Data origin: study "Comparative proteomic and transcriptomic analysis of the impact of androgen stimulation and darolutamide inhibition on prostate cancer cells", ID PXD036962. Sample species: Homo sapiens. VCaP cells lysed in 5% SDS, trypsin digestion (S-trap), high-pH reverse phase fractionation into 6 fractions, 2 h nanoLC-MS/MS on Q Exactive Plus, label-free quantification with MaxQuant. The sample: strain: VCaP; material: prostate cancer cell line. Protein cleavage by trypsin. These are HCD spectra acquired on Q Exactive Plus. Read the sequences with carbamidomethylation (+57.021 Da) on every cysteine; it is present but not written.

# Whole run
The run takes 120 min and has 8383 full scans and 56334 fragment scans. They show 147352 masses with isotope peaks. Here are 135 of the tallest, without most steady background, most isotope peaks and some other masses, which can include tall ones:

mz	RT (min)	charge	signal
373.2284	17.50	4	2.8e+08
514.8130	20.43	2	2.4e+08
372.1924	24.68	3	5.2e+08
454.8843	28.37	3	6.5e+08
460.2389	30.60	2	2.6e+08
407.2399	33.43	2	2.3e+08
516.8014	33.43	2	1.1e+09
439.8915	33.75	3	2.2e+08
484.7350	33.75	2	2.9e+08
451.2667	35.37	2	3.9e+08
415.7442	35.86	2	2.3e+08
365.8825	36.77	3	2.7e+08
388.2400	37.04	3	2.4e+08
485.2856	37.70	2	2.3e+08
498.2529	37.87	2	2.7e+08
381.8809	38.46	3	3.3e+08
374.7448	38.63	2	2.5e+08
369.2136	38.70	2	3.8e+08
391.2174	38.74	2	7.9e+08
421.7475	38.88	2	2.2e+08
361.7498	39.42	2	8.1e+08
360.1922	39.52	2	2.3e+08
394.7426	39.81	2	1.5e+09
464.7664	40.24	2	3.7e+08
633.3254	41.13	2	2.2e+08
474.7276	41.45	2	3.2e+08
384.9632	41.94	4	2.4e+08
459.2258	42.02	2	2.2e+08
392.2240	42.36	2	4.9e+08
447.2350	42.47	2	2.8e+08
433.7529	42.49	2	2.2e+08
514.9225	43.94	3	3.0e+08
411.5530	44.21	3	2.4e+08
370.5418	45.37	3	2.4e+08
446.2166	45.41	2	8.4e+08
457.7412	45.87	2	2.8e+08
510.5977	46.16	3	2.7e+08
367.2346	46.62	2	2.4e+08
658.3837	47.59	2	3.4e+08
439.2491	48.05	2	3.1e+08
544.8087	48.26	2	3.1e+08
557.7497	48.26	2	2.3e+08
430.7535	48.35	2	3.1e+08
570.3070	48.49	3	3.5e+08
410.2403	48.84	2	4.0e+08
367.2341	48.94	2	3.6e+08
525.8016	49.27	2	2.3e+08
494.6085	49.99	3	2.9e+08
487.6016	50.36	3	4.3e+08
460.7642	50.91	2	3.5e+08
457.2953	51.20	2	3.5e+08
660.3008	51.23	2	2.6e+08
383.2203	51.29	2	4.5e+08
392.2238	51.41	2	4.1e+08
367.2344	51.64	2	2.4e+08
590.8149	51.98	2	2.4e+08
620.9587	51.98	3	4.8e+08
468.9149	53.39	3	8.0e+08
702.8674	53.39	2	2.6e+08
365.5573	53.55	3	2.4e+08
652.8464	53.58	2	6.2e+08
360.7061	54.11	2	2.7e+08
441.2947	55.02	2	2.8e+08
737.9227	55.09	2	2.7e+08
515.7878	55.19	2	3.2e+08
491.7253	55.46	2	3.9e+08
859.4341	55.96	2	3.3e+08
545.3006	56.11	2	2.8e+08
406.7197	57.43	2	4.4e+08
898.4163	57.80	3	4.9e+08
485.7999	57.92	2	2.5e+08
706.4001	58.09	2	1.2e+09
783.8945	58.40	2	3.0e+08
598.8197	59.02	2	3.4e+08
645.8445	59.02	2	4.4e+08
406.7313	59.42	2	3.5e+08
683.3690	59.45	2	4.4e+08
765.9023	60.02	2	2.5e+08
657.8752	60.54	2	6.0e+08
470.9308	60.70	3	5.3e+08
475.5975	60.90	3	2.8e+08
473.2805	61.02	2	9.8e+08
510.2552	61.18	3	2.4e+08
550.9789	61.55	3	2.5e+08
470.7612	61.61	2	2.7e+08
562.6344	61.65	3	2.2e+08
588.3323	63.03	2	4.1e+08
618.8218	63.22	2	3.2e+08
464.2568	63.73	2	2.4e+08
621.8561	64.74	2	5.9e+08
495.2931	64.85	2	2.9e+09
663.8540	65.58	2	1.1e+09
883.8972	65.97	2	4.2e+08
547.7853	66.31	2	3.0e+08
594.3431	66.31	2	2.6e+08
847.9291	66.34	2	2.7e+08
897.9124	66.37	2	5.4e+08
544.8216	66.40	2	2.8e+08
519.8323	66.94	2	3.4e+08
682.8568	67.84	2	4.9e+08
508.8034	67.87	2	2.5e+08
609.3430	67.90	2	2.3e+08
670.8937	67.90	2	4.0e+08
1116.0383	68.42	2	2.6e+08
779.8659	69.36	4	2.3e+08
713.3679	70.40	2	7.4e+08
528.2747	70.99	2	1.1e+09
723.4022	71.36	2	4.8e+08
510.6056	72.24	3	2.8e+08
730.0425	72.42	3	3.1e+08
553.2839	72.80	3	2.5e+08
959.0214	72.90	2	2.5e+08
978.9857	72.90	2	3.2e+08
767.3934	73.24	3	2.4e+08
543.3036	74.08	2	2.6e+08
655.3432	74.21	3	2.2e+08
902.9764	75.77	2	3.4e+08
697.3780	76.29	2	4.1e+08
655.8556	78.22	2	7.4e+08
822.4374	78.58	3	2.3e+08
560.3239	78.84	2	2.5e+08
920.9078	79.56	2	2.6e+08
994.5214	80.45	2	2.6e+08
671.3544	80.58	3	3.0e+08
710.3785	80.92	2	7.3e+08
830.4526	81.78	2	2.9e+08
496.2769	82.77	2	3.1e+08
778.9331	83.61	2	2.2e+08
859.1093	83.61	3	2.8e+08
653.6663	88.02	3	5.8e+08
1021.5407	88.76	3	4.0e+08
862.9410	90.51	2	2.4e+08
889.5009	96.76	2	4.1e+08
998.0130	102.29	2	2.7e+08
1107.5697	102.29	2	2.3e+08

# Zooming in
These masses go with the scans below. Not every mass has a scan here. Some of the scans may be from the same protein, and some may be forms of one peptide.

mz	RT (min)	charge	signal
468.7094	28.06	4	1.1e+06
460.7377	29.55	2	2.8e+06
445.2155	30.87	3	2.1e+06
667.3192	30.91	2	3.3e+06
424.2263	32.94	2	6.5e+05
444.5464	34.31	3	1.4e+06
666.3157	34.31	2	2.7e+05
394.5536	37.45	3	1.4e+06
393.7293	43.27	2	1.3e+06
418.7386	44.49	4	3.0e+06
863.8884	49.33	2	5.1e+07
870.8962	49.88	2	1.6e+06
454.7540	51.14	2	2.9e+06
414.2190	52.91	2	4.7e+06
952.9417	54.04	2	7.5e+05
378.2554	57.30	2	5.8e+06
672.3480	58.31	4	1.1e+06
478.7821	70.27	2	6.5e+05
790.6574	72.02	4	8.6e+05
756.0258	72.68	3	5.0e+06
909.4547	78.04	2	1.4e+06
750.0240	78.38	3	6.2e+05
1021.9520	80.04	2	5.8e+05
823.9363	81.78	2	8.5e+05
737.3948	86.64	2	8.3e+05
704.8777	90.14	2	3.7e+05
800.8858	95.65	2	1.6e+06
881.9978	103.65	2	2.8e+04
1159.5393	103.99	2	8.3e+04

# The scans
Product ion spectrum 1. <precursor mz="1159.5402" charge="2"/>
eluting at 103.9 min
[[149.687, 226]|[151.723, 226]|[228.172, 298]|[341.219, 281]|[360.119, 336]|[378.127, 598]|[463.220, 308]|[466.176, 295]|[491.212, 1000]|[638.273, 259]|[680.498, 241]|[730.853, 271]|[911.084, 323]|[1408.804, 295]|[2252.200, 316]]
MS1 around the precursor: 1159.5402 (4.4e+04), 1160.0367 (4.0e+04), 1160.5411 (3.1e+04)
Labelled peaks: 341.219 y3, 360.119 b3-H2O, 378.127 b3, 463.220 a4, 491.212 b4, 638.273 b5
Suggested sequence: (fo)-FSDLFSLAEEYEDSSTKPPK 40%
Protein: Integrator complex subunit 3 (INTS3, Q68E01), if the peptide is right

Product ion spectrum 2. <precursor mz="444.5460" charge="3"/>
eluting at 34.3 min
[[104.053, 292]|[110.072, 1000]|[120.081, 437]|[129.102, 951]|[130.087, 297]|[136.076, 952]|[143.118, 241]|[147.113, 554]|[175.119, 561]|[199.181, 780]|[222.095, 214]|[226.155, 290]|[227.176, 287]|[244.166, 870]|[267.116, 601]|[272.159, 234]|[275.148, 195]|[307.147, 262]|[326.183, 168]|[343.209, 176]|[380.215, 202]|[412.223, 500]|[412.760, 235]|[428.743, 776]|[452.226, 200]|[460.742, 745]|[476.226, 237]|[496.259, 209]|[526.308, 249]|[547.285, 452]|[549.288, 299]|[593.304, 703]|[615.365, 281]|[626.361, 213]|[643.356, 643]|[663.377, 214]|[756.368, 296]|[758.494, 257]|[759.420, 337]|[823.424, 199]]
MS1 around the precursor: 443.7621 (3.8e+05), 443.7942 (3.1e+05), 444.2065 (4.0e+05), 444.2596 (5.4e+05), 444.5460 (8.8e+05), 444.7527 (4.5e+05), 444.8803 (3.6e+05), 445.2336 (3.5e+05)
Labelled peaks: 104.053 imm. M, 110.072 imm. H, 136.076 imm. Y, 175.119 y1, 275.148 y5-CH4SO²⁺, 307.147 y5²⁺, 428.743 y8-CH4SO²⁺, 452.226 y8-NH3²⁺, 460.742 y8²⁺, 476.226 y4, 549.288 y5-CH4SO, 823.424 y7
Suggested sequence: M(ox)TYPPLHGPM(ox)R 99%
Protein: Protein PRRC2C (PRRC2C, Q9Y520)

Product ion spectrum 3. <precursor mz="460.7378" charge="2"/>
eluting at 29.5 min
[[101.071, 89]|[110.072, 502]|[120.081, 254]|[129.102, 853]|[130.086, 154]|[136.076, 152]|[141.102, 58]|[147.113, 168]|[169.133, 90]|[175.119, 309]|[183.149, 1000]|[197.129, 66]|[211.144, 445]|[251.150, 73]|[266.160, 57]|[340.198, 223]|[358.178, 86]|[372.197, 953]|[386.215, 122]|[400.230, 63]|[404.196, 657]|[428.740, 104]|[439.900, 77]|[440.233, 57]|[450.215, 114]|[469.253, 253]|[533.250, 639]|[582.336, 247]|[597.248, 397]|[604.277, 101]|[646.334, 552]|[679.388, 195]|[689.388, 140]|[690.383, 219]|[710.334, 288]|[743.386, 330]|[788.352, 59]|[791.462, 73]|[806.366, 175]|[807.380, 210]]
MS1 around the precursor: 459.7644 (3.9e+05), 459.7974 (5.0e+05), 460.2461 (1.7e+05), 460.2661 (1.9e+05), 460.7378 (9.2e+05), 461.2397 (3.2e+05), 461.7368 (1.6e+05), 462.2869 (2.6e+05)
Labelled peaks: 101.071 imm. Q, 175.119 y1, 183.149 a2, 211.144 b2, 358.178 int(PIM(ox)), 372.197 y6-CH4SO²⁺, 386.215 y3-CH4SO, 404.196 y6²⁺, 428.740 prec-CH4SO²⁺, 450.215 y3, 533.250 y4-CH4SO, 597.248 y4, 646.334 y5-CH4SO, 710.334 y5, 743.386 y6-CH4SO, 807.380 y6
Suggested sequence: LPIM(ox)QM(ox)R 99%
Protein: Transcription termination factor 4, mitochondrial (MTERF4, Q7Z6M4)

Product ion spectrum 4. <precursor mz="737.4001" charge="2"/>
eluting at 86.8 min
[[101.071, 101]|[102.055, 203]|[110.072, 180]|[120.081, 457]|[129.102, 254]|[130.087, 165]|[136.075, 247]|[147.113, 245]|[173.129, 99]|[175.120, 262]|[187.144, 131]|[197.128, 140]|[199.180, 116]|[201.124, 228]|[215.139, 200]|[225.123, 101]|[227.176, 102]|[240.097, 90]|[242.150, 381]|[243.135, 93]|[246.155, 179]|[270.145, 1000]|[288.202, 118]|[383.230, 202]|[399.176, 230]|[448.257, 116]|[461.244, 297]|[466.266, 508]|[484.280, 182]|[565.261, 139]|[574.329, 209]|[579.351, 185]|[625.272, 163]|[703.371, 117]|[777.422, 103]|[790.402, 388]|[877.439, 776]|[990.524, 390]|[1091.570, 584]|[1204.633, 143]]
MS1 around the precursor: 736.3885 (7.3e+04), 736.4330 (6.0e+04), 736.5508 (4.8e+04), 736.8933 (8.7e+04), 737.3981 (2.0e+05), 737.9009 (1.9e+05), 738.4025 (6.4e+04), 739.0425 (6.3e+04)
Labelled peaks: 101.071 imm. Q, 102.055 imm. E, 173.129 int(LS-CO), 175.120 y1, 187.144 int(LT-CO), 197.128 int(LT-H2O), 199.180 int(LL-CO), 201.124 int(LS), 215.139 int(LT), 225.123 int(EL-H2O), 227.176 int(LL), 242.150 a2, 243.135 int(EL), 246.155 y2, 270.145 b2, 383.230 b3, 461.244 y4, 466.266 b4-H2O, 484.280 b4, 574.329 y5, 579.351 b5-H2O, 703.371 y6, 790.402 y7, 877.439 y8, 990.524 y9, 1091.570 y10, 1204.633 y11
Suggested sequence: (fo)-QLLTLSSELSQAR 90%
Protein: Ezrin (EZR, P15311)

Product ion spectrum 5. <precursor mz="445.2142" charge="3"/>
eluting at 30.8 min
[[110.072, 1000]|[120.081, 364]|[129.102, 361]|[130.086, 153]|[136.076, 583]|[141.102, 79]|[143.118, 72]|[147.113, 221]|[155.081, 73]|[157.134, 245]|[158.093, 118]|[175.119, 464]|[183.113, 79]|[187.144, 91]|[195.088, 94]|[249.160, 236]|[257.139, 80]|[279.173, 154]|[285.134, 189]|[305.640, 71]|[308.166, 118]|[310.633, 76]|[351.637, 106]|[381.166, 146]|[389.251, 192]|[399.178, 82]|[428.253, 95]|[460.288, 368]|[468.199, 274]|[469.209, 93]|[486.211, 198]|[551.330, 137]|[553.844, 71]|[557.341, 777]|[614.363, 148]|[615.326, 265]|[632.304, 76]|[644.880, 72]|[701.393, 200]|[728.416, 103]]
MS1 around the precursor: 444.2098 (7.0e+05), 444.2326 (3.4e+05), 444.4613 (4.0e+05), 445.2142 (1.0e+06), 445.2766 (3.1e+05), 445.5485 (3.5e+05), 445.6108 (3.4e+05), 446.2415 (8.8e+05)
Labelled peaks: 110.072 imm. H, 120.081 imm. F, 155.081 int(GP), 158.093 y1-NH3, 175.119 y1, 257.139 a2, 279.173 y5²⁺, 285.134 b2, 351.637 b6-H2O²⁺, 381.166 b3-H2O, 389.251 y3, 399.178 b3, 460.288 y4, 468.199 b4-H2O, 486.211 b4, 557.341 y5, 614.363 y6, 701.393 y7
Suggested sequence: HFNSM(ox)SGPATLR 99%
Protein: Acyl-coenzyme A thioesterase 9, mitochondrial (ACOT9, Q9Y305)

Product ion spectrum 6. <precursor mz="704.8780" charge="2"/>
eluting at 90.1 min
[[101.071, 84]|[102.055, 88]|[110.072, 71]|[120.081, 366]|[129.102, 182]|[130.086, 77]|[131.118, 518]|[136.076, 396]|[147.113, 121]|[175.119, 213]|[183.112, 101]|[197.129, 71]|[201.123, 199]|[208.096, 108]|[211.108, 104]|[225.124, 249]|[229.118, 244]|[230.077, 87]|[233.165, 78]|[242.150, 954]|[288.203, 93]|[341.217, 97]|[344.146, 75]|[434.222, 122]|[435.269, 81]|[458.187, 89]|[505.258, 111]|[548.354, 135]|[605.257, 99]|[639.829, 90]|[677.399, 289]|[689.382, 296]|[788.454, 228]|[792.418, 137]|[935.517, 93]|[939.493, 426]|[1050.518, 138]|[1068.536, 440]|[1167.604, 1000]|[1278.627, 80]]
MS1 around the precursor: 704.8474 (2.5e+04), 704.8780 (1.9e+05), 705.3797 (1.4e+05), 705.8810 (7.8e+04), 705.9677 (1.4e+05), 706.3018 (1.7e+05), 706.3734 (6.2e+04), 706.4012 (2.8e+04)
Labelled peaks: 101.071 imm. Q, 102.055 imm. E, 120.081 imm. F, 175.119 y1, 201.123 int(VE-CO), 211.108 int(VE-H2O), 225.124 b2-NH3, 229.118 int(VE), 242.150 b2, 288.203 y2, 341.217 b3, 435.269 y3, 548.354 y4, 677.399 y5, 792.418 y6, 939.493 y7, 1050.518 y8-H2O, 1068.536 y8, 1167.604 y9, 1278.627 y10-NH3
Suggested sequence: LQVEFDELFLR 99%
Protein: Ectopic P granules protein 5 homolog (EPG5, Q9HCE0)

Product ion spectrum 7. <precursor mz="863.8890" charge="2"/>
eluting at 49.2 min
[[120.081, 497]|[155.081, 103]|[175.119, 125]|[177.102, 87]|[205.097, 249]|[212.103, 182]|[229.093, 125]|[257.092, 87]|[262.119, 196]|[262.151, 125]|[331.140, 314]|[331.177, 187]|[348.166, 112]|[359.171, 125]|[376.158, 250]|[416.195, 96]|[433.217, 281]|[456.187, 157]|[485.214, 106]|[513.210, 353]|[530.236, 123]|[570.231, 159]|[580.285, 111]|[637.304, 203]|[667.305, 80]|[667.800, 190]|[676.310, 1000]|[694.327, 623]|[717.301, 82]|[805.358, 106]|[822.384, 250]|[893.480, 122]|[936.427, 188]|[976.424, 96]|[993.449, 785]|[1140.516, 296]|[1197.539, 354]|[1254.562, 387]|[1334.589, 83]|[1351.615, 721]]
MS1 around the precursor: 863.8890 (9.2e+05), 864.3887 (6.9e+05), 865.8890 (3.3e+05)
Labelled peaks: 120.081 imm. F, 155.081 int(PG), 175.119 y1, 177.102 a2, 205.097 b2, 212.103 int(NP), 229.093 int(GGN), 262.119 b3, 262.151 y2, 348.166 a4, 359.171 y3-NH3, 376.158 b4, 416.195 int(PGGFG), 433.217 y4, 456.187 b5-NH3, 513.210 b6-NH3, 530.236 b6, 570.231 b7-NH3, 580.285 y5, 637.304 y6, 667.305 y14-H2O²⁺, 667.800 y14-NH3²⁺, 676.310 y14²⁺, 694.327 y7, 717.301 b8-NH3, 805.358 y8-NH3, 822.384 y8, 936.427 y9, 976.424 y10-NH3, 993.449 y10, 1140.516 y11, 1197.539 y12, 1254.562 y13, 1334.589 y14-NH3, 1351.615 y14
Suggested sequence: FGGNPGGFGNQGGFGNSR 99%
Protein: TAR DNA-binding protein 43 (TARDBP, Q13148)

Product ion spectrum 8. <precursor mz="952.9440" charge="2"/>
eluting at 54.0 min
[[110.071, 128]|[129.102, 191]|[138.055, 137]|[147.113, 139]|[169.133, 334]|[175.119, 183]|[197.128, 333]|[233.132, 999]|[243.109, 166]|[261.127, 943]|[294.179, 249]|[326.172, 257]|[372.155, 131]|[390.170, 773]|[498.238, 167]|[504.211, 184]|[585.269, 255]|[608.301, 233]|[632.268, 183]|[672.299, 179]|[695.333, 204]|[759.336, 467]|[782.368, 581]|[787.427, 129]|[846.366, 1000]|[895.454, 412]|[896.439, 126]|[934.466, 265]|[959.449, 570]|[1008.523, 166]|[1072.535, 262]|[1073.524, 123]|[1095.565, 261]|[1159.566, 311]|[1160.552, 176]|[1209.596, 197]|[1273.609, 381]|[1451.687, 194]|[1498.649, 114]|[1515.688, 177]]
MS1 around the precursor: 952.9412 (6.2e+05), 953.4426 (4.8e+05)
Labelled peaks: 129.102 y1-H2O, 147.113 y1, 197.128 b2-CH4SO, 233.132 a2, 243.109 int(NQ), 261.127 b2, 294.179 y2, 326.172 b3-CH4SO, 372.155 b3-H2O, 390.170 b3, 498.238 y4, 504.211 b4, 585.269 y5, 608.301 y6-CH4SO, 632.268 b5, 672.299 y6, 695.333 y7-CH4SO, 759.336 y7, 782.368 y8-CH4SO, 846.366 y8, 895.454 y9-CH4SO, 959.449 y9, 1072.535 y10, 1095.565 y11-CH4SO, 1159.566 y11, 1273.609 y12
Suggested sequence: M(ox)LENQNSLLSSSSGM(ox)FK 99%
Protein: Monocarboxylate transporter 10 (SLC16A10, Q8TF71)

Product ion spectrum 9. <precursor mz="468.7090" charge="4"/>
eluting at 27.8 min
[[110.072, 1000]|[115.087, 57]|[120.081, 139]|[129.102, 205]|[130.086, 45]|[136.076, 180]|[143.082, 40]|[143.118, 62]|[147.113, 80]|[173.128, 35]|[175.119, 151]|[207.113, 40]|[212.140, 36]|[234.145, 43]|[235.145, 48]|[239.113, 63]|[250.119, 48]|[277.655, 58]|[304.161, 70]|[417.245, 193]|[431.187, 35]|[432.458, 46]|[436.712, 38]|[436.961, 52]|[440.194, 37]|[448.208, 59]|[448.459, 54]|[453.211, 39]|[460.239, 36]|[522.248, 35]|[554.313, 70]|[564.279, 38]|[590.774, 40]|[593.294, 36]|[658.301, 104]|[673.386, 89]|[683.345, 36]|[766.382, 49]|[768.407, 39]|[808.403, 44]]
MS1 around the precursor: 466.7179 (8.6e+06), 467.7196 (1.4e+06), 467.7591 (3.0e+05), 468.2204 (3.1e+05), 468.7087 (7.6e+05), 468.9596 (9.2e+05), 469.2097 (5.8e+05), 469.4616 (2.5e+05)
Labelled peaks: 110.072 imm. H, 136.076 imm. Y, 175.119 y1, 239.113 b2, 277.655 y4²⁺, 304.161 y2, 417.245 y3, 431.187 b7-H2O²⁺, 440.194 b7²⁺, 453.211 y10³⁺, 564.279 b5-CH4SO, 683.345 y5, 766.382 y6-CH4SO
Suggested sequence: HTEM(ox)IHNYM(ox)EHLER 99%
Protein: C-Jun-amino-terminal kinase-interacting protein 4 (SPAG9, O60271)

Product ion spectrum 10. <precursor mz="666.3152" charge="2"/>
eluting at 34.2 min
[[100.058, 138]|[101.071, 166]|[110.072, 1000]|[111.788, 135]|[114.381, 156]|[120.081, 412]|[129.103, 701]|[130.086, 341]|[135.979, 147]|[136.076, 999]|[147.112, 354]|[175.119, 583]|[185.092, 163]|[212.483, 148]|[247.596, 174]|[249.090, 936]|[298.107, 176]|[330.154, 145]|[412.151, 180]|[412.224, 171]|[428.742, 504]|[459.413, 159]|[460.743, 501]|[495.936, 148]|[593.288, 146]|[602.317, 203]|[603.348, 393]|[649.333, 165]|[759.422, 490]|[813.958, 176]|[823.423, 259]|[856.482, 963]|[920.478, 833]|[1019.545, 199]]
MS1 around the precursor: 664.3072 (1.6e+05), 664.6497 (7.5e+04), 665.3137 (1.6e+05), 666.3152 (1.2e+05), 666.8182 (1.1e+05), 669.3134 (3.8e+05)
Same neutral mass as scan 2, in a different charge state and at about the same time. Shared peaks include that scan's y1, y7 and y8²⁺.
Labelled peaks: 110.072 imm. H, 136.076 imm. Y, 175.119 y1, 185.092 b2-CH4SO, 249.090 b2, 412.151 b3, 428.742 y8-CH4SO²⁺, 460.743 y8²⁺, 759.422 y7-CH4SO, 823.423 y7, 856.482 y8-CH4SO, 920.478 y8, 1019.545 y9-CH4SO
Suggested sequence: M(ox)TYPPLHGPM(ox)R 90%
Protein: Protein PRRC2C (PRRC2C, Q9Y520)

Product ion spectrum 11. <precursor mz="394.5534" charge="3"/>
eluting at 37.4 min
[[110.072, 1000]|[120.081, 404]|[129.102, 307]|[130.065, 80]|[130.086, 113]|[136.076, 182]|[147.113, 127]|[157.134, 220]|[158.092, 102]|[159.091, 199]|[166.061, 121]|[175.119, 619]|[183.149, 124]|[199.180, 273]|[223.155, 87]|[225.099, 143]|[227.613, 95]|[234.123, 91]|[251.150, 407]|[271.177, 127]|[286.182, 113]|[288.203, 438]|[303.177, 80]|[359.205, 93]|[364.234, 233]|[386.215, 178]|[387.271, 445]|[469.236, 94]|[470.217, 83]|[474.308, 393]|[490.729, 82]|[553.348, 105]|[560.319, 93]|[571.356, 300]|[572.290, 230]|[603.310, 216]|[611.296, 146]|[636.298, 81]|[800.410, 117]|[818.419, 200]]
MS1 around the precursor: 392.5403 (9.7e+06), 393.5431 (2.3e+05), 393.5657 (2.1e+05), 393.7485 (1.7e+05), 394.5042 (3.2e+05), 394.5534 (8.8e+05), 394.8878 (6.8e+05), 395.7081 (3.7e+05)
Labelled peaks: 110.072 imm. H, 158.092 y1-NH3, 175.119 y1, 199.180 a2, 223.155 int(LH-CO), 225.099 int(HS), 251.150 int(LH), 271.177 y2-NH3, 286.182 y5²⁺, 288.203 y2, 364.234 b3, 387.271 y3, 469.236 y8-H2O²⁺, 474.308 y4, 553.348 y5-H2O, 571.356 y5, 611.296 b5, 800.410 y7-H2O, 818.419 y7
Suggested sequence: ILHSCPSVLR 95%
Protein: Transcription termination factor 4, mitochondrial (MTERF4, Q7Z6M4)

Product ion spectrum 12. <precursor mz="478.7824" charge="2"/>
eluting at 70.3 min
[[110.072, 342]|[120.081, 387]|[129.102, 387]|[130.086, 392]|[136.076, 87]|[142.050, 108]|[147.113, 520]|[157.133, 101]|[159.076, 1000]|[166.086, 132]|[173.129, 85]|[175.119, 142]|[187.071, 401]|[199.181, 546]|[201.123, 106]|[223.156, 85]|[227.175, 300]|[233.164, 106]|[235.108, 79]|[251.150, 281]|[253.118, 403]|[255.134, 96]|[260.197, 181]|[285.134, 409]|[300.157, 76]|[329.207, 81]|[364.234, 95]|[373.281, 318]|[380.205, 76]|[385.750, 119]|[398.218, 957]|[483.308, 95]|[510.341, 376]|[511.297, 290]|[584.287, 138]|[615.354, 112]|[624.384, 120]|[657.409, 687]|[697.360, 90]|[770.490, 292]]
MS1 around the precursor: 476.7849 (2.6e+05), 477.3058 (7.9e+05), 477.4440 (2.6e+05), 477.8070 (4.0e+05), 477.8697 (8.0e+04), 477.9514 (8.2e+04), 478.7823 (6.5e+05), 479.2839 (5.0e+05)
Labelled peaks: 110.072 imm. H, 120.081 imm. F, 129.102 y1-H2O, 130.086 y1-NH3, 147.113 y1, 159.076 a2, 187.071 b2, 199.181 int(LL-CO), 223.156 int(HL-CO), 227.175 int(LL), 251.150 int(HL), 260.197 y2, 285.134 int(FH), 300.157 b3, 329.207 y5²⁺, 364.234 int(HLL), 373.281 y3, 385.750 y6²⁺, 398.218 int(IFH), 510.341 y4, 584.287 b5, 657.409 y5, 770.490 y6
Suggested sequence: N(deam)AIFHLLK 95%
Protein: Condensin-2 complex subunit D3 (NCAPD3, P42695)

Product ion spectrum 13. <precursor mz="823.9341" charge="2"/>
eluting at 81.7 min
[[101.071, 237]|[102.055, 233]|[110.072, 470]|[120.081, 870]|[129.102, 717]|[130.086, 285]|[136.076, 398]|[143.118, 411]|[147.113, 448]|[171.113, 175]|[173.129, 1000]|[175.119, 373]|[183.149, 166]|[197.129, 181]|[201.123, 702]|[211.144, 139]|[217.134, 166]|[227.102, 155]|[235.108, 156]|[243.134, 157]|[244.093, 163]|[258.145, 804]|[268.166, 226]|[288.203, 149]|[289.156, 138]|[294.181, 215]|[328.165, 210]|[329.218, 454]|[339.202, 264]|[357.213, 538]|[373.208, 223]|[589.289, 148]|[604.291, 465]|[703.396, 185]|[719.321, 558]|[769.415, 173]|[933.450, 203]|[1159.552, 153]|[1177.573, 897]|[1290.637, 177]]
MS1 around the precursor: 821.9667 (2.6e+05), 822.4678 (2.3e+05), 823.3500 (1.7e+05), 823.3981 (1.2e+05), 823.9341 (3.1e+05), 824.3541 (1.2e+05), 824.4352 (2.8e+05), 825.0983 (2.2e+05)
Labelled peaks: 102.055 imm. E, 120.081 imm. F, 129.102 y1-H2O, 130.086 y1-NH3, 143.118 int(LG-CO), 147.113 y1, 171.113 int(LG), 173.129 a2, 183.149 int(LP-CO), 201.123 b2, 211.144 int(LP), 227.102 int(PE), 258.145 b3, 329.218 a4, 339.202 b4-H2O, 357.213 b4, 373.208 y3, 589.289 y11²⁺, 604.291 y6, 719.321 y7, 933.450 y9, 1159.552 y11-H2O, 1177.573 y11
Suggested sequence: SLGVLPFTLN(deam)SGSPEK 99%
Protein: Condensin-2 complex subunit D3 (NCAPD3, P42695)

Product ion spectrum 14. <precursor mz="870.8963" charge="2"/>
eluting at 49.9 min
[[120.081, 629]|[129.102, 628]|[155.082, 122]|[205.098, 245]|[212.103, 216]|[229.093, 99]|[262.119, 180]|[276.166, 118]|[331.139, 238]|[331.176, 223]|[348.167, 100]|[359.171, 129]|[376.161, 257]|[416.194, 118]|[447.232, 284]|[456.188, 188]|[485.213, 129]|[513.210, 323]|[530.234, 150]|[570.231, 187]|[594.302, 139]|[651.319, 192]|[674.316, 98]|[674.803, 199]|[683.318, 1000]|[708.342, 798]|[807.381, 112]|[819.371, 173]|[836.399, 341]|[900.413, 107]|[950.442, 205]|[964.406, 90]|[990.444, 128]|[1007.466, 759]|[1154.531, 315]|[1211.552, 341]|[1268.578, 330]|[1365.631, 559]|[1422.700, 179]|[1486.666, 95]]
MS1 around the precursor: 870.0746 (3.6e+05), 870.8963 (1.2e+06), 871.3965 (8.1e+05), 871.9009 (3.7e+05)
Relative to scan 7, this peptide measures about 14.01 Da heavier. The peaks in common include that scan's b2, b3, b4 and b6. Shifted by that mass: scan 7's y2 to 276.166, y4 to 447.232, y5 to 594.302, y6 to 651.319, y7 to 708.342.
Labelled peaks: 120.081 imm. F, 155.082 int(PG), 205.098 b2, 212.103 int(NP), 229.093 int(GGN), 262.119 b3, 276.166 y2, 348.167 a4, 359.171 int(PGGF), 376.161 b4, 416.194 int(PGGFG), 447.232 y4, 456.188 b5-NH3, 513.210 b6-NH3, 530.234 b6, 570.231 b7-NH3, 594.302 y5, 651.319 y6, 674.316 y14-H2O²⁺, 674.803 y14-NH3²⁺, 683.318 y14²⁺, 708.342 y7, 819.371 y8-NH3, 836.399 y8, 950.442 y9, 990.444 y10-NH3, 1007.466 y10, 1154.531 y11, 1211.552 y12, 1268.578 y13, 1365.631 y14
Suggested sequence: FGGNPGGFGNQGGFGNSR(me) 85%
Protein: TAR DNA-binding protein 43 (TARDBP, Q13148)

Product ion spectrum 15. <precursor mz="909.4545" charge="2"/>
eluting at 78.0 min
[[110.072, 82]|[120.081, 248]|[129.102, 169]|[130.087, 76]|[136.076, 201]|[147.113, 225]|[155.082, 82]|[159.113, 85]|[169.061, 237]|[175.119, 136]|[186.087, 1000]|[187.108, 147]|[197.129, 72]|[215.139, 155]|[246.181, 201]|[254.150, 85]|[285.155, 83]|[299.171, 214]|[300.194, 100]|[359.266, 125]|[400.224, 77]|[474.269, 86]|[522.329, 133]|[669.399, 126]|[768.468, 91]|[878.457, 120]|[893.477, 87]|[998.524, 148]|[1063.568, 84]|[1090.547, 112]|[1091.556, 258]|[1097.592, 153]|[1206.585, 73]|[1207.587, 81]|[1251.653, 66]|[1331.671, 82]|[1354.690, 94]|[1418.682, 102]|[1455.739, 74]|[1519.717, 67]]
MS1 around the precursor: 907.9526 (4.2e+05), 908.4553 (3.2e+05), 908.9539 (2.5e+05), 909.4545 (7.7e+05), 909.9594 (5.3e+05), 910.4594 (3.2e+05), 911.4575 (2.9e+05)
Labelled peaks: 120.081 imm. F, 129.102 y1-H2O, 130.087 y1-NH3, 136.076 imm. Y, 147.113 y1, 169.061 b2-NH3, 186.087 b2, 197.129 int(LT-H2O), 215.139 int(LT), 246.181 y2, 299.171 b3, 359.266 y3, 400.224 b4, 522.329 y4, 669.399 y5, 768.468 y6, 998.524 y8, 1097.592 y9, 1331.671 y11, 1354.690 y12-CH4SO, 1418.682 y12, 1455.739 y13-CH4SO, 1519.717 y13
Suggested sequence: GQLTSSM(ox)VDDVFYIVK 99%
Protein: Conserved oligomeric Golgi complex subunit 4 (COG4, Q9H9E3)

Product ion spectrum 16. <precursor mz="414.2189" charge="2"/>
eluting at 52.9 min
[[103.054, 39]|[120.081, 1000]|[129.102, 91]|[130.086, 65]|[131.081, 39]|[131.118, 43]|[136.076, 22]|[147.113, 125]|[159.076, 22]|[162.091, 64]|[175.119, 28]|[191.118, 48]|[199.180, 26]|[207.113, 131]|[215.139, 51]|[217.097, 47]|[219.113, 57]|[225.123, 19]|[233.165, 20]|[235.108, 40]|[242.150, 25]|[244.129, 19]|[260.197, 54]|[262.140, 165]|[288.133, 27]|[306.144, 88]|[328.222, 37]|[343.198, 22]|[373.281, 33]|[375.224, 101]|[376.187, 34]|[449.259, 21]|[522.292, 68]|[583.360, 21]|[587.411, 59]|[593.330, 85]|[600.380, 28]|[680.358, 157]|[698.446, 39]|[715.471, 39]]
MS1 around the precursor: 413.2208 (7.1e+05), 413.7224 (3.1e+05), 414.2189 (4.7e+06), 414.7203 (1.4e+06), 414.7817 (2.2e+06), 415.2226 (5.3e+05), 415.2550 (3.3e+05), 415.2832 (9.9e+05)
Labelled peaks: 120.081 imm. F, 129.102 y1-H2O, 130.086 y1-NH3, 131.081 int(SA-CO), 147.113 y1, 159.076 int(SA), 191.118 int(AF-CO), 207.113 a2, 217.097 b2-H2O, 219.113 int(AF), 235.108 b2, 244.129 y2-H2O, 262.140 y2, 288.133 b3-H2O, 306.144 b3, 375.224 y3, 376.187 int(FLD), 522.292 y4, 593.330 y5, 680.358 y6
Suggested sequence: FSAFLDK 99%
Protein: Isoform 2 of UDP-N-acetylglucosamine transferase subunit ALG13 (ALG13, Q9NP73-2)

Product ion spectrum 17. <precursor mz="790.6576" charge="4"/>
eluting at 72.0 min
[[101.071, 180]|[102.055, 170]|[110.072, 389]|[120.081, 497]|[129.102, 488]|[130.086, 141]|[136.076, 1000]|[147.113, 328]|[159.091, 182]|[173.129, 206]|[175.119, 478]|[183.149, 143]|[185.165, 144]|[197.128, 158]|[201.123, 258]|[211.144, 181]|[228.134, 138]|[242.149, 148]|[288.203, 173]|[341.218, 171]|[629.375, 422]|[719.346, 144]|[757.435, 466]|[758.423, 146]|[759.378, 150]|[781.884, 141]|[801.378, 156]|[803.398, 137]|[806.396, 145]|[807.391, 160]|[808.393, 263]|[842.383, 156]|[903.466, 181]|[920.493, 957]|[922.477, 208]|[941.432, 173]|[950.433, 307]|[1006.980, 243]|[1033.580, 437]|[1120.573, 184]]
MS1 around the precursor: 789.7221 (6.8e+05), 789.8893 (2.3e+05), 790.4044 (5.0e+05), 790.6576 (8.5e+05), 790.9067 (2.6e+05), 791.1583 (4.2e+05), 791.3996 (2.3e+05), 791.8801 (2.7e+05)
Labelled peaks: 101.071 imm. Q, 102.055 imm. E, 136.076 imm. Y, 175.119 y1, 228.134 int(QV), 288.203 y2, 341.218 int(QVL), 629.375 y5, 757.435 y6, 903.466 y7-NH3, 920.493 y7, 941.432 b16-H2O²⁺, 950.433 b16²⁺, 1006.980 b17²⁺, 1033.580 y8
Suggested sequence: KTQQTSPDKVDYEYSELLLYQNQVLR picked at isotope +1 90%
Protein: N-alpha-acetyltransferase 15, NatA auxiliary subunit (NAA15, Q9BXJ9)

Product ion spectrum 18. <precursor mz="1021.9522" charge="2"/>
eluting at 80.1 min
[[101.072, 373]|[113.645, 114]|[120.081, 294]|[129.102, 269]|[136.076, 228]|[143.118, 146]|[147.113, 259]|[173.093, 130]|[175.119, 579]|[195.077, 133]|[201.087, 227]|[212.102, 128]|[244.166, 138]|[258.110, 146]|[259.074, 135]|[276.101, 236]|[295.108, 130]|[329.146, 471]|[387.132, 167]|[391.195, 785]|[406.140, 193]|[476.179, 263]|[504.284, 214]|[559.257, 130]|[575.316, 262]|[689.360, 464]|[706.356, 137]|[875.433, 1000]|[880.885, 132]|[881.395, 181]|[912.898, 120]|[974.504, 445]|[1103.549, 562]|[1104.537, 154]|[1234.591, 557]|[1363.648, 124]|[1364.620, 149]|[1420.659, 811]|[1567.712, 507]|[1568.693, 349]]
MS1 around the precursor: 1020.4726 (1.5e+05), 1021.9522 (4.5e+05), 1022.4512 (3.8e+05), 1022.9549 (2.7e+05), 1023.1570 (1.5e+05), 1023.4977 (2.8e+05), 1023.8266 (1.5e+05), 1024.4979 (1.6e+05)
Labelled peaks: 101.072 imm. Q, 120.081 imm. F, 173.093 a2, 175.119 y1, 201.087 b2, 258.110 int(EQ), 276.101 int(QM(ox)), 329.146 b3, 391.195 y3, 476.179 b4, 504.284 y4, 575.316 y5, 689.360 y6, 875.433 y7, 912.898 y15-H2O²⁺, 974.504 y8, 1103.549 y9, 1234.591 y10, 1363.648 y11, 1420.659 y12, 1567.712 y13
Suggested sequence: AEQM(ox)FGEMEVWNAISER 99%
Protein: Pre-mRNA-processing factor 40 homolog A (PRPF40A, O75400)

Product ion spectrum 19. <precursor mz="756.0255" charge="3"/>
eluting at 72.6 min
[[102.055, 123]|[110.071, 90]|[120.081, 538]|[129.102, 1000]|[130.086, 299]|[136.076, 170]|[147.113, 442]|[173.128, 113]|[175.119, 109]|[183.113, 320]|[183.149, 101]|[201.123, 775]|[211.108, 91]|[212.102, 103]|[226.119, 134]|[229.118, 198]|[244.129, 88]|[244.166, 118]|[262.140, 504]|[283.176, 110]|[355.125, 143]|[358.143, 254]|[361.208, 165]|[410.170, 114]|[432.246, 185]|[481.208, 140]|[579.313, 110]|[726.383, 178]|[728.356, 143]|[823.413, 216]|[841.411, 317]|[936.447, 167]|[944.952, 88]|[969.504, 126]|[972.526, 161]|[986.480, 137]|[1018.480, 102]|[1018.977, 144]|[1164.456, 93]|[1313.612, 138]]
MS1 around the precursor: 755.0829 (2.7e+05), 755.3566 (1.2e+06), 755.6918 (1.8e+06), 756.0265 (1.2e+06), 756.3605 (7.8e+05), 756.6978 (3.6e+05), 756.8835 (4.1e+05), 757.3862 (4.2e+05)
Labelled peaks: 102.055 a1, 120.081 imm. F, 129.102 y1-H2O, 130.086 y1-NH3, 136.076 imm. Y, 147.113 y1, 201.123 a2, 211.108 b2-H2O, 229.118 b2, 244.129 y2-H2O, 262.140 y2, 358.143 b3-H2O, 361.208 y3, 410.170 int(DFF), 432.246 y4, 481.208 int(DFFA), 579.313 y5, 726.383 y6, 823.413 y13²⁺, 841.411 y7, 936.447 y15-NH3²⁺, 944.952 y15²⁺, 969.504 y8, 986.480 y16-CH4SO²⁺, 1018.480 y16²⁺, 1018.977 y16²⁺ isotope, 1164.456 b9-H2O
Suggested sequence: EVM(ox)QDYRDELKDFFAVDK picked at isotope +2 99%
Protein: Condensin-2 complex subunit D3 (NCAPD3, P42695)

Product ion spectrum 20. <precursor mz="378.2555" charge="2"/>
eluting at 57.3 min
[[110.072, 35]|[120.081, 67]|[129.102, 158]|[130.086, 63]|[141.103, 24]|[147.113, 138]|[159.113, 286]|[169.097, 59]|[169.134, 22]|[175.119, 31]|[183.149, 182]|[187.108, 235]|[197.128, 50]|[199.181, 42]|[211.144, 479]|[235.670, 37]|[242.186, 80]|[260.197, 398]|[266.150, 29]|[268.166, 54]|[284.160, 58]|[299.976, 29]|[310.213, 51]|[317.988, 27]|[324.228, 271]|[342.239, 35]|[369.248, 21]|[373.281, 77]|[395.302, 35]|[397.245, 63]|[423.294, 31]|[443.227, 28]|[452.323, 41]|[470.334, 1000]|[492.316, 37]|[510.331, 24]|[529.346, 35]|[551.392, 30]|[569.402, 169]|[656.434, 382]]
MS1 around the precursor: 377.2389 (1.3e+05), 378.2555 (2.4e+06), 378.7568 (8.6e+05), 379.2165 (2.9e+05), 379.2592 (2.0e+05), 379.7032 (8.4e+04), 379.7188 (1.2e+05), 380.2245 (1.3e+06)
Labelled peaks: 129.102 y1-H2O, 130.086 y1-NH3, 147.113 y1, 159.113 a2, 169.097 b2-H2O, 169.134 int(VP-CO), 183.149 int(PL-CO), 187.108 b2, 197.128 int(VP), 211.144 int(PL), 235.670 y4²⁺, 242.186 y2-H2O, 260.197 y2, 266.150 int(SVP-H2O), 268.166 b3-H2O, 284.160 int(SVP), 310.213 int(VPL), 324.228 int(PLL), 369.248 prec-H2O²⁺, 373.281 y3, 397.245 int(SVPL), 423.294 int(VPLL), 452.323 y4-H2O, 470.334 y4, 569.402 y5, 656.434 y6
Suggested sequence: VSVPLLK 99%
Protein: Tubulin-specific chaperone D (TBCD, Q9BTW9)

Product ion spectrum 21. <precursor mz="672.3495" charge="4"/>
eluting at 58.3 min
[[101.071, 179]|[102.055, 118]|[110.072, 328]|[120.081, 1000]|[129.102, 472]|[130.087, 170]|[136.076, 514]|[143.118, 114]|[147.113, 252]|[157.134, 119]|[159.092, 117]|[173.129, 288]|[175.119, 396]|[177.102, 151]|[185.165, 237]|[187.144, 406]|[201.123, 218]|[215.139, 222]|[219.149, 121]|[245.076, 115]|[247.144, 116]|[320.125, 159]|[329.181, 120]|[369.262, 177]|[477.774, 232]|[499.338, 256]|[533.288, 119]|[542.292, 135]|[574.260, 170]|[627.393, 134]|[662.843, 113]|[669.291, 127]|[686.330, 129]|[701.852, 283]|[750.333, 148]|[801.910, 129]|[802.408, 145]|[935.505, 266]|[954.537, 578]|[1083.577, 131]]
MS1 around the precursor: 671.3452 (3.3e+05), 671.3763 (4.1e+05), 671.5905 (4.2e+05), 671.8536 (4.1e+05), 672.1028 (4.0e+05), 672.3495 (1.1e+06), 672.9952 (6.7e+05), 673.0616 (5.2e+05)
Labelled peaks: nothing assigned
Suggested sequence: no confident match

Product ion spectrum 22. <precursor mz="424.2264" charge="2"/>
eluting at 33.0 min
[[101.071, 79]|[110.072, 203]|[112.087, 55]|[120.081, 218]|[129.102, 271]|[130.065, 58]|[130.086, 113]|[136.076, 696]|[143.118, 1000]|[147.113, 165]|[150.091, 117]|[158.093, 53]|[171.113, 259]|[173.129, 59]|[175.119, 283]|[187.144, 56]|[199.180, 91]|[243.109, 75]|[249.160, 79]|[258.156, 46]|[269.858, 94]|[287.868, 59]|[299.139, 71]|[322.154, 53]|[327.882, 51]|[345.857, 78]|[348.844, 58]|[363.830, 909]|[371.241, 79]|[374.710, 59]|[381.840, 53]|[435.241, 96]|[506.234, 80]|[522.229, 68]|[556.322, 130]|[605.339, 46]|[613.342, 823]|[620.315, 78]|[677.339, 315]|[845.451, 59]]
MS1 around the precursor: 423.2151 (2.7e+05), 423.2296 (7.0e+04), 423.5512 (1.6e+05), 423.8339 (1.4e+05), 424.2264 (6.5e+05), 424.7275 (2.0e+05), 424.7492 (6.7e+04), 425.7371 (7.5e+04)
Labelled peaks: 101.071 imm. Q, 112.087 imm. R-NH3, 143.118 a2, 158.093 y1-NH3, 171.113 b2, 175.119 y1, 243.109 int(GGQ), 258.156 y2-CH4SO, 322.154 y2, 371.241 y3-CH4SO, 435.241 y3, 556.322 y5-CH4SO, 613.342 y6-CH4SO, 620.315 y5, 677.339 y6
Suggested sequence: GLGGQLM(ox)R 99%
Protein: Tubulin-specific chaperone D (TBCD, Q9BTW9)

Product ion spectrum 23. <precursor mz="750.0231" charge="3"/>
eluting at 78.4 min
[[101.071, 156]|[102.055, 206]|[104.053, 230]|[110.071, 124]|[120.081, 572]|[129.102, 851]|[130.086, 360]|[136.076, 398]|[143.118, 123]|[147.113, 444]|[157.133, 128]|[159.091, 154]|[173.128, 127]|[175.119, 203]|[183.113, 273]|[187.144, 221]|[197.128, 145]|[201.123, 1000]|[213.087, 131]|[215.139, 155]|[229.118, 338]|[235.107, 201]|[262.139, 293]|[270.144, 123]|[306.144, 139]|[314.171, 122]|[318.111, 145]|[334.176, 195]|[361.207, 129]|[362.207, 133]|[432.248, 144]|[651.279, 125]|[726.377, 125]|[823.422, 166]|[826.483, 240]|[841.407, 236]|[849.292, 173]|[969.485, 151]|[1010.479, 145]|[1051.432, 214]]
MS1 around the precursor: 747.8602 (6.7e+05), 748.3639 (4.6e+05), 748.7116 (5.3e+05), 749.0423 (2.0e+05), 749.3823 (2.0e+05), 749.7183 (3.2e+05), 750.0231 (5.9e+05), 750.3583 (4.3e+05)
Labelled peaks: 101.071 imm. Q, 102.055 a1, 104.053 imm. M, 120.081 imm. F, 129.102 y1-H2O, 130.086 y1-NH3, 136.076 imm. Y, 147.113 y1, 201.123 a2, 229.118 b2, 262.139 y2, 361.207 y3, 432.248 y4, 726.377 y6, 823.422 y13²⁺, 841.407 y7, 1010.479 y16²⁺
Suggested sequence: EVMQDYRDELKDFFAVDK 99%
Protein: Condensin-2 complex subunit D3 (NCAPD3, P42695)

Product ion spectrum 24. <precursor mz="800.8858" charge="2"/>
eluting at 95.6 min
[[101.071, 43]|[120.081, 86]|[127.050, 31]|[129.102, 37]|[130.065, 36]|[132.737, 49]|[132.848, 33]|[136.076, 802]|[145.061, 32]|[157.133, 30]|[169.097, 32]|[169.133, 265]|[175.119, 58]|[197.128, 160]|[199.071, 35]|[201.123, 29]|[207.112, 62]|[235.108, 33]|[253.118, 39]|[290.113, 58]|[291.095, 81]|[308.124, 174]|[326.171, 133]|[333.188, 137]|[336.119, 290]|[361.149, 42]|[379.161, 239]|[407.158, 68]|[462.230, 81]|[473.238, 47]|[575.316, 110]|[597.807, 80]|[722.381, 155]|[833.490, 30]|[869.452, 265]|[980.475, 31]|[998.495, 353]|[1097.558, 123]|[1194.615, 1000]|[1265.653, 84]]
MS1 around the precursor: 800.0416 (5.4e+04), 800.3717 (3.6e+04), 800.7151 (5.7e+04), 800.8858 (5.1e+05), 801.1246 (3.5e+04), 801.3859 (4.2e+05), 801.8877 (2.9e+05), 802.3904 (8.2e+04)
Labelled peaks: 120.081 imm. F, 136.076 imm. Y, 145.061 a2, 169.097 int(AP), 169.133 int(PV-CO), 175.119 y1, 197.128 int(PV), 207.112 int(YA-CO), 235.108 int(YA), 308.124 a3, 326.171 int(PVE), 333.188 y3, 336.119 b3, 379.161 a4, 407.158 b4, 462.230 y4, 473.238 int(PVEF), 575.316 y5, 597.807 y10²⁺, 722.381 y6, 869.452 y7, 980.475 y8-H2O, 998.495 y8, 1097.558 y9, 1194.615 y10, 1265.653 y11
Suggested sequence: N(deam)GYAPVEFFLEGTR 98%
Protein: Dihydroxyacetone phosphate acyltransferase (GNPAT, O15228)

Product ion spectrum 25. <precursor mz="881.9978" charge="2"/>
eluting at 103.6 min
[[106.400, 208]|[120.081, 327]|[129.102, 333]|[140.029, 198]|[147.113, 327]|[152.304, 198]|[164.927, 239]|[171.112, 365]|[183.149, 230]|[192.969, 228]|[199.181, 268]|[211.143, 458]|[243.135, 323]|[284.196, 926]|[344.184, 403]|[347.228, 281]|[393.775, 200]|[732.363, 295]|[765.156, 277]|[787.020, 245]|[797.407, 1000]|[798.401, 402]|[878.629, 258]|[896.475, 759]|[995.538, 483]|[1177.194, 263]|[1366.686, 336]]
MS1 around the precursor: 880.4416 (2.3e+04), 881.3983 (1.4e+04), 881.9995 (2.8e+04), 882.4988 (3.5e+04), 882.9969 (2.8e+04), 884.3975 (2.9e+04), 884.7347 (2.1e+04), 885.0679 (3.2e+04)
Labelled peaks: 129.102 y1-H2O, 147.113 y1, 171.112 b2, 243.135 int(IE), 284.196 b3, 347.228 y3, 797.407 y7, 896.475 y8, 995.538 y9
Suggested sequence: VAIIEELVVGYETSLK 99%
Protein: N-alpha-acetyltransferase 15, NatA auxiliary subunit (NAA15, Q9BXJ9)

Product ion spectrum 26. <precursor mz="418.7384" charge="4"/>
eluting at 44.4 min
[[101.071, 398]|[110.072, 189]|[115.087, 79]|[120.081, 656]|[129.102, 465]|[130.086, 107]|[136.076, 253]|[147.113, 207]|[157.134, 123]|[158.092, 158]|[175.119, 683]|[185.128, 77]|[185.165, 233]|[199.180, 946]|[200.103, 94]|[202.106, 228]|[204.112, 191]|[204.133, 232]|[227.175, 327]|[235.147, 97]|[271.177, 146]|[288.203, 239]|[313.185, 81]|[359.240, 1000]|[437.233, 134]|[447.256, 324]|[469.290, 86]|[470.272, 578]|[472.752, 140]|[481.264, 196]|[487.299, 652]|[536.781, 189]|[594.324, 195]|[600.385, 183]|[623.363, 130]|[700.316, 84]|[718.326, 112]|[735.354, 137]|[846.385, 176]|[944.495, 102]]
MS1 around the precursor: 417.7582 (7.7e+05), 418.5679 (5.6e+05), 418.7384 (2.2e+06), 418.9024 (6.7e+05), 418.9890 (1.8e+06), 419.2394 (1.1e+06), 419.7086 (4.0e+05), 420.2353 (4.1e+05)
Labelled peaks: 101.071 imm. Q, 110.072 imm. H, 157.134 int(AL-CO), 158.092 y1-NH3, 175.119 y1, 185.128 int(AL), 199.180 a2, 200.103 int(AQ), 227.175 b2, 271.177 y2-NH3, 288.203 y2, 313.185 int(AQL), 359.240 y3, 437.233 b8²⁺, 469.290 y4-H2O, 470.272 y4-NH3, 472.752 b9²⁺, 487.299 y4, 536.781 b10²⁺, 600.385 y5, 944.495 b9
Suggested sequence: LIVDHHGTAQLQALR 99%
Protein: Integrator complex subunit 3 (INTS3, Q68E01)

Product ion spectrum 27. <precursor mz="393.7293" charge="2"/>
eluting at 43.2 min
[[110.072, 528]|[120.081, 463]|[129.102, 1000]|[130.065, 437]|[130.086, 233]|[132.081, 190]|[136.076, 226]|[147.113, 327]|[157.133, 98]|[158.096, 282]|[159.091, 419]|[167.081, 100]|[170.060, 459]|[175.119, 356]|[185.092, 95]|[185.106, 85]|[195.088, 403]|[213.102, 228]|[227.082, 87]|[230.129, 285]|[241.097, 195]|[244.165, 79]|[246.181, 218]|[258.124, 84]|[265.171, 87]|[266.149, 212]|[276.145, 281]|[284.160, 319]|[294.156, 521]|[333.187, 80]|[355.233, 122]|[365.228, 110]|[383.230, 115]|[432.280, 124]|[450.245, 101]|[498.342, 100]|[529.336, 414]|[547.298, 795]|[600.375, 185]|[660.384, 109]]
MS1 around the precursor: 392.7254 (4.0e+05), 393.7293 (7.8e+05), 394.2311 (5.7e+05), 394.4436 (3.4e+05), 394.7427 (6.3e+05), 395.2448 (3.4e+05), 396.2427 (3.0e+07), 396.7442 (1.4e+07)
Labelled peaks: 129.102 y1-H2O, 130.086 y1-NH3, 147.113 y1, 159.091 imm. W, 230.129 a2, 246.181 y2, 258.124 b2, 265.171 y5²⁺, 266.149 int(PSV-H2O), 284.160 int(PSV), 383.230 int(PSVV), 432.280 y4, 529.336 y5, 600.375 y6
Suggested sequence: WAPSVVK 99%
Protein: SWI/SNF-related matrix-associated actin-dependent regulator of chromatin subfamily A member 4 (SMARCA4, P51532) (or a close relative)

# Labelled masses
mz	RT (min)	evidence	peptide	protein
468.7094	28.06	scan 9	HTEM(ox)IHNYM(ox)EHLER	SPAG9
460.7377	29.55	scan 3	LPIM(ox)QM(ox)R	MTERF4
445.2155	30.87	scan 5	HFNSM(ox)SGPATLR	ACOT9
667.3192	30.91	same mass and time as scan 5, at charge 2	HFNSM(ox)SGPATLR	ACOT9
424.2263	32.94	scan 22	GLGGQLM(ox)R	TBCD
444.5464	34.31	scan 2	M(ox)TYPPLHGPM(ox)R	PRRC2C
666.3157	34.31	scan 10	M(ox)TYPPLHGPM(ox)R	PRRC2C
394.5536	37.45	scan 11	ILHSCPSVLR	MTERF4
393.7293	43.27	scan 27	WAPSVVK	SMARCA4 (or a close relative)
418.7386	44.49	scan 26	LIVDHHGTAQLQALR	INTS3
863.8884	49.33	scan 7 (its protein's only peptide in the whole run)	FGGNPGGFGNQGGFGNSR	TARDBP (rests on one peptide)
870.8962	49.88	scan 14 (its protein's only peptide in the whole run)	FGGNPGGFGNQGGFGNSR(me)	TARDBP (rests on one peptide)
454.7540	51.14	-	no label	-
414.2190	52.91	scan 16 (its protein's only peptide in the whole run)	FSAFLDK	ALG13 (rests on one peptide)
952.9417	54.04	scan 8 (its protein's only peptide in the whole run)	M(ox)LENQNSLLSSSSGM(ox)FK	SLC16A10 (rests on one peptide)
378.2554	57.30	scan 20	VSVPLLK	TBCD
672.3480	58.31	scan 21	no label	-
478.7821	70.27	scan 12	N(deam)AIFHLLK	NCAPD3
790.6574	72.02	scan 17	KTQQTSPDKVDYEYSELLLYQNQVLR picked at isotope +1	NAA15
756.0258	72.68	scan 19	EVM(ox)QDYRDELKDFFAVDK picked at isotope +2	NCAPD3
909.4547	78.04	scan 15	GQLTSSM(ox)VDDVFYIVK	COG4
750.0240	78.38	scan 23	EVMQDYRDELKDFFAVDK	NCAPD3
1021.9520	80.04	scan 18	AEQM(ox)FGEMEVWNAISER	PRPF40A
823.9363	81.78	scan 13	SLGVLPFTLN(deam)SGSPEK	NCAPD3
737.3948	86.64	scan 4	(fo)-QLLTLSSELSQAR	EZR
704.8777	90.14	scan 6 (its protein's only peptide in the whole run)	LQVEFDELFLR	EPG5 (rests on one peptide)
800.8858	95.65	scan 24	N(deam)GYAPVEFFLEGTR	GNPAT
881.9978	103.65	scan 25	VAIIEELVVGYETSLK	NAA15
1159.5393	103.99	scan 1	(fo)-FSDLFSLAEEYEDSSTKPPK (only a guess)	INTS3, if the peptide is right

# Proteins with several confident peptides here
- Scans 3 and 11: 2 peptides of Transcription termination factor 4, mitochondrial (MTERF4, Q7Z6M4). These scans cover residues 154-160 and 215-224 of its 381 residues.
- Scans 12, 13, 19 and 23: 3 peptides of Condensin-2 complex subunit D3 (NCAPD3, P42695). These scans cover residues 214-221, 1229-1246 and 1372-1387 of its 1498 residues.
- Scans 17 and 25: 2 peptides of N-alpha-acetyltransferase 15, NatA auxiliary subunit (NAA15, Q9BXJ9). These scans cover residues 176-201 and 339-354 of its 866 residues.
- Scans 20 and 22: 2 peptides of Tubulin-specific chaperone D (TBCD, Q9BTW9). These scans cover residues 670-677 and 1039-1045 of its 1192 residues.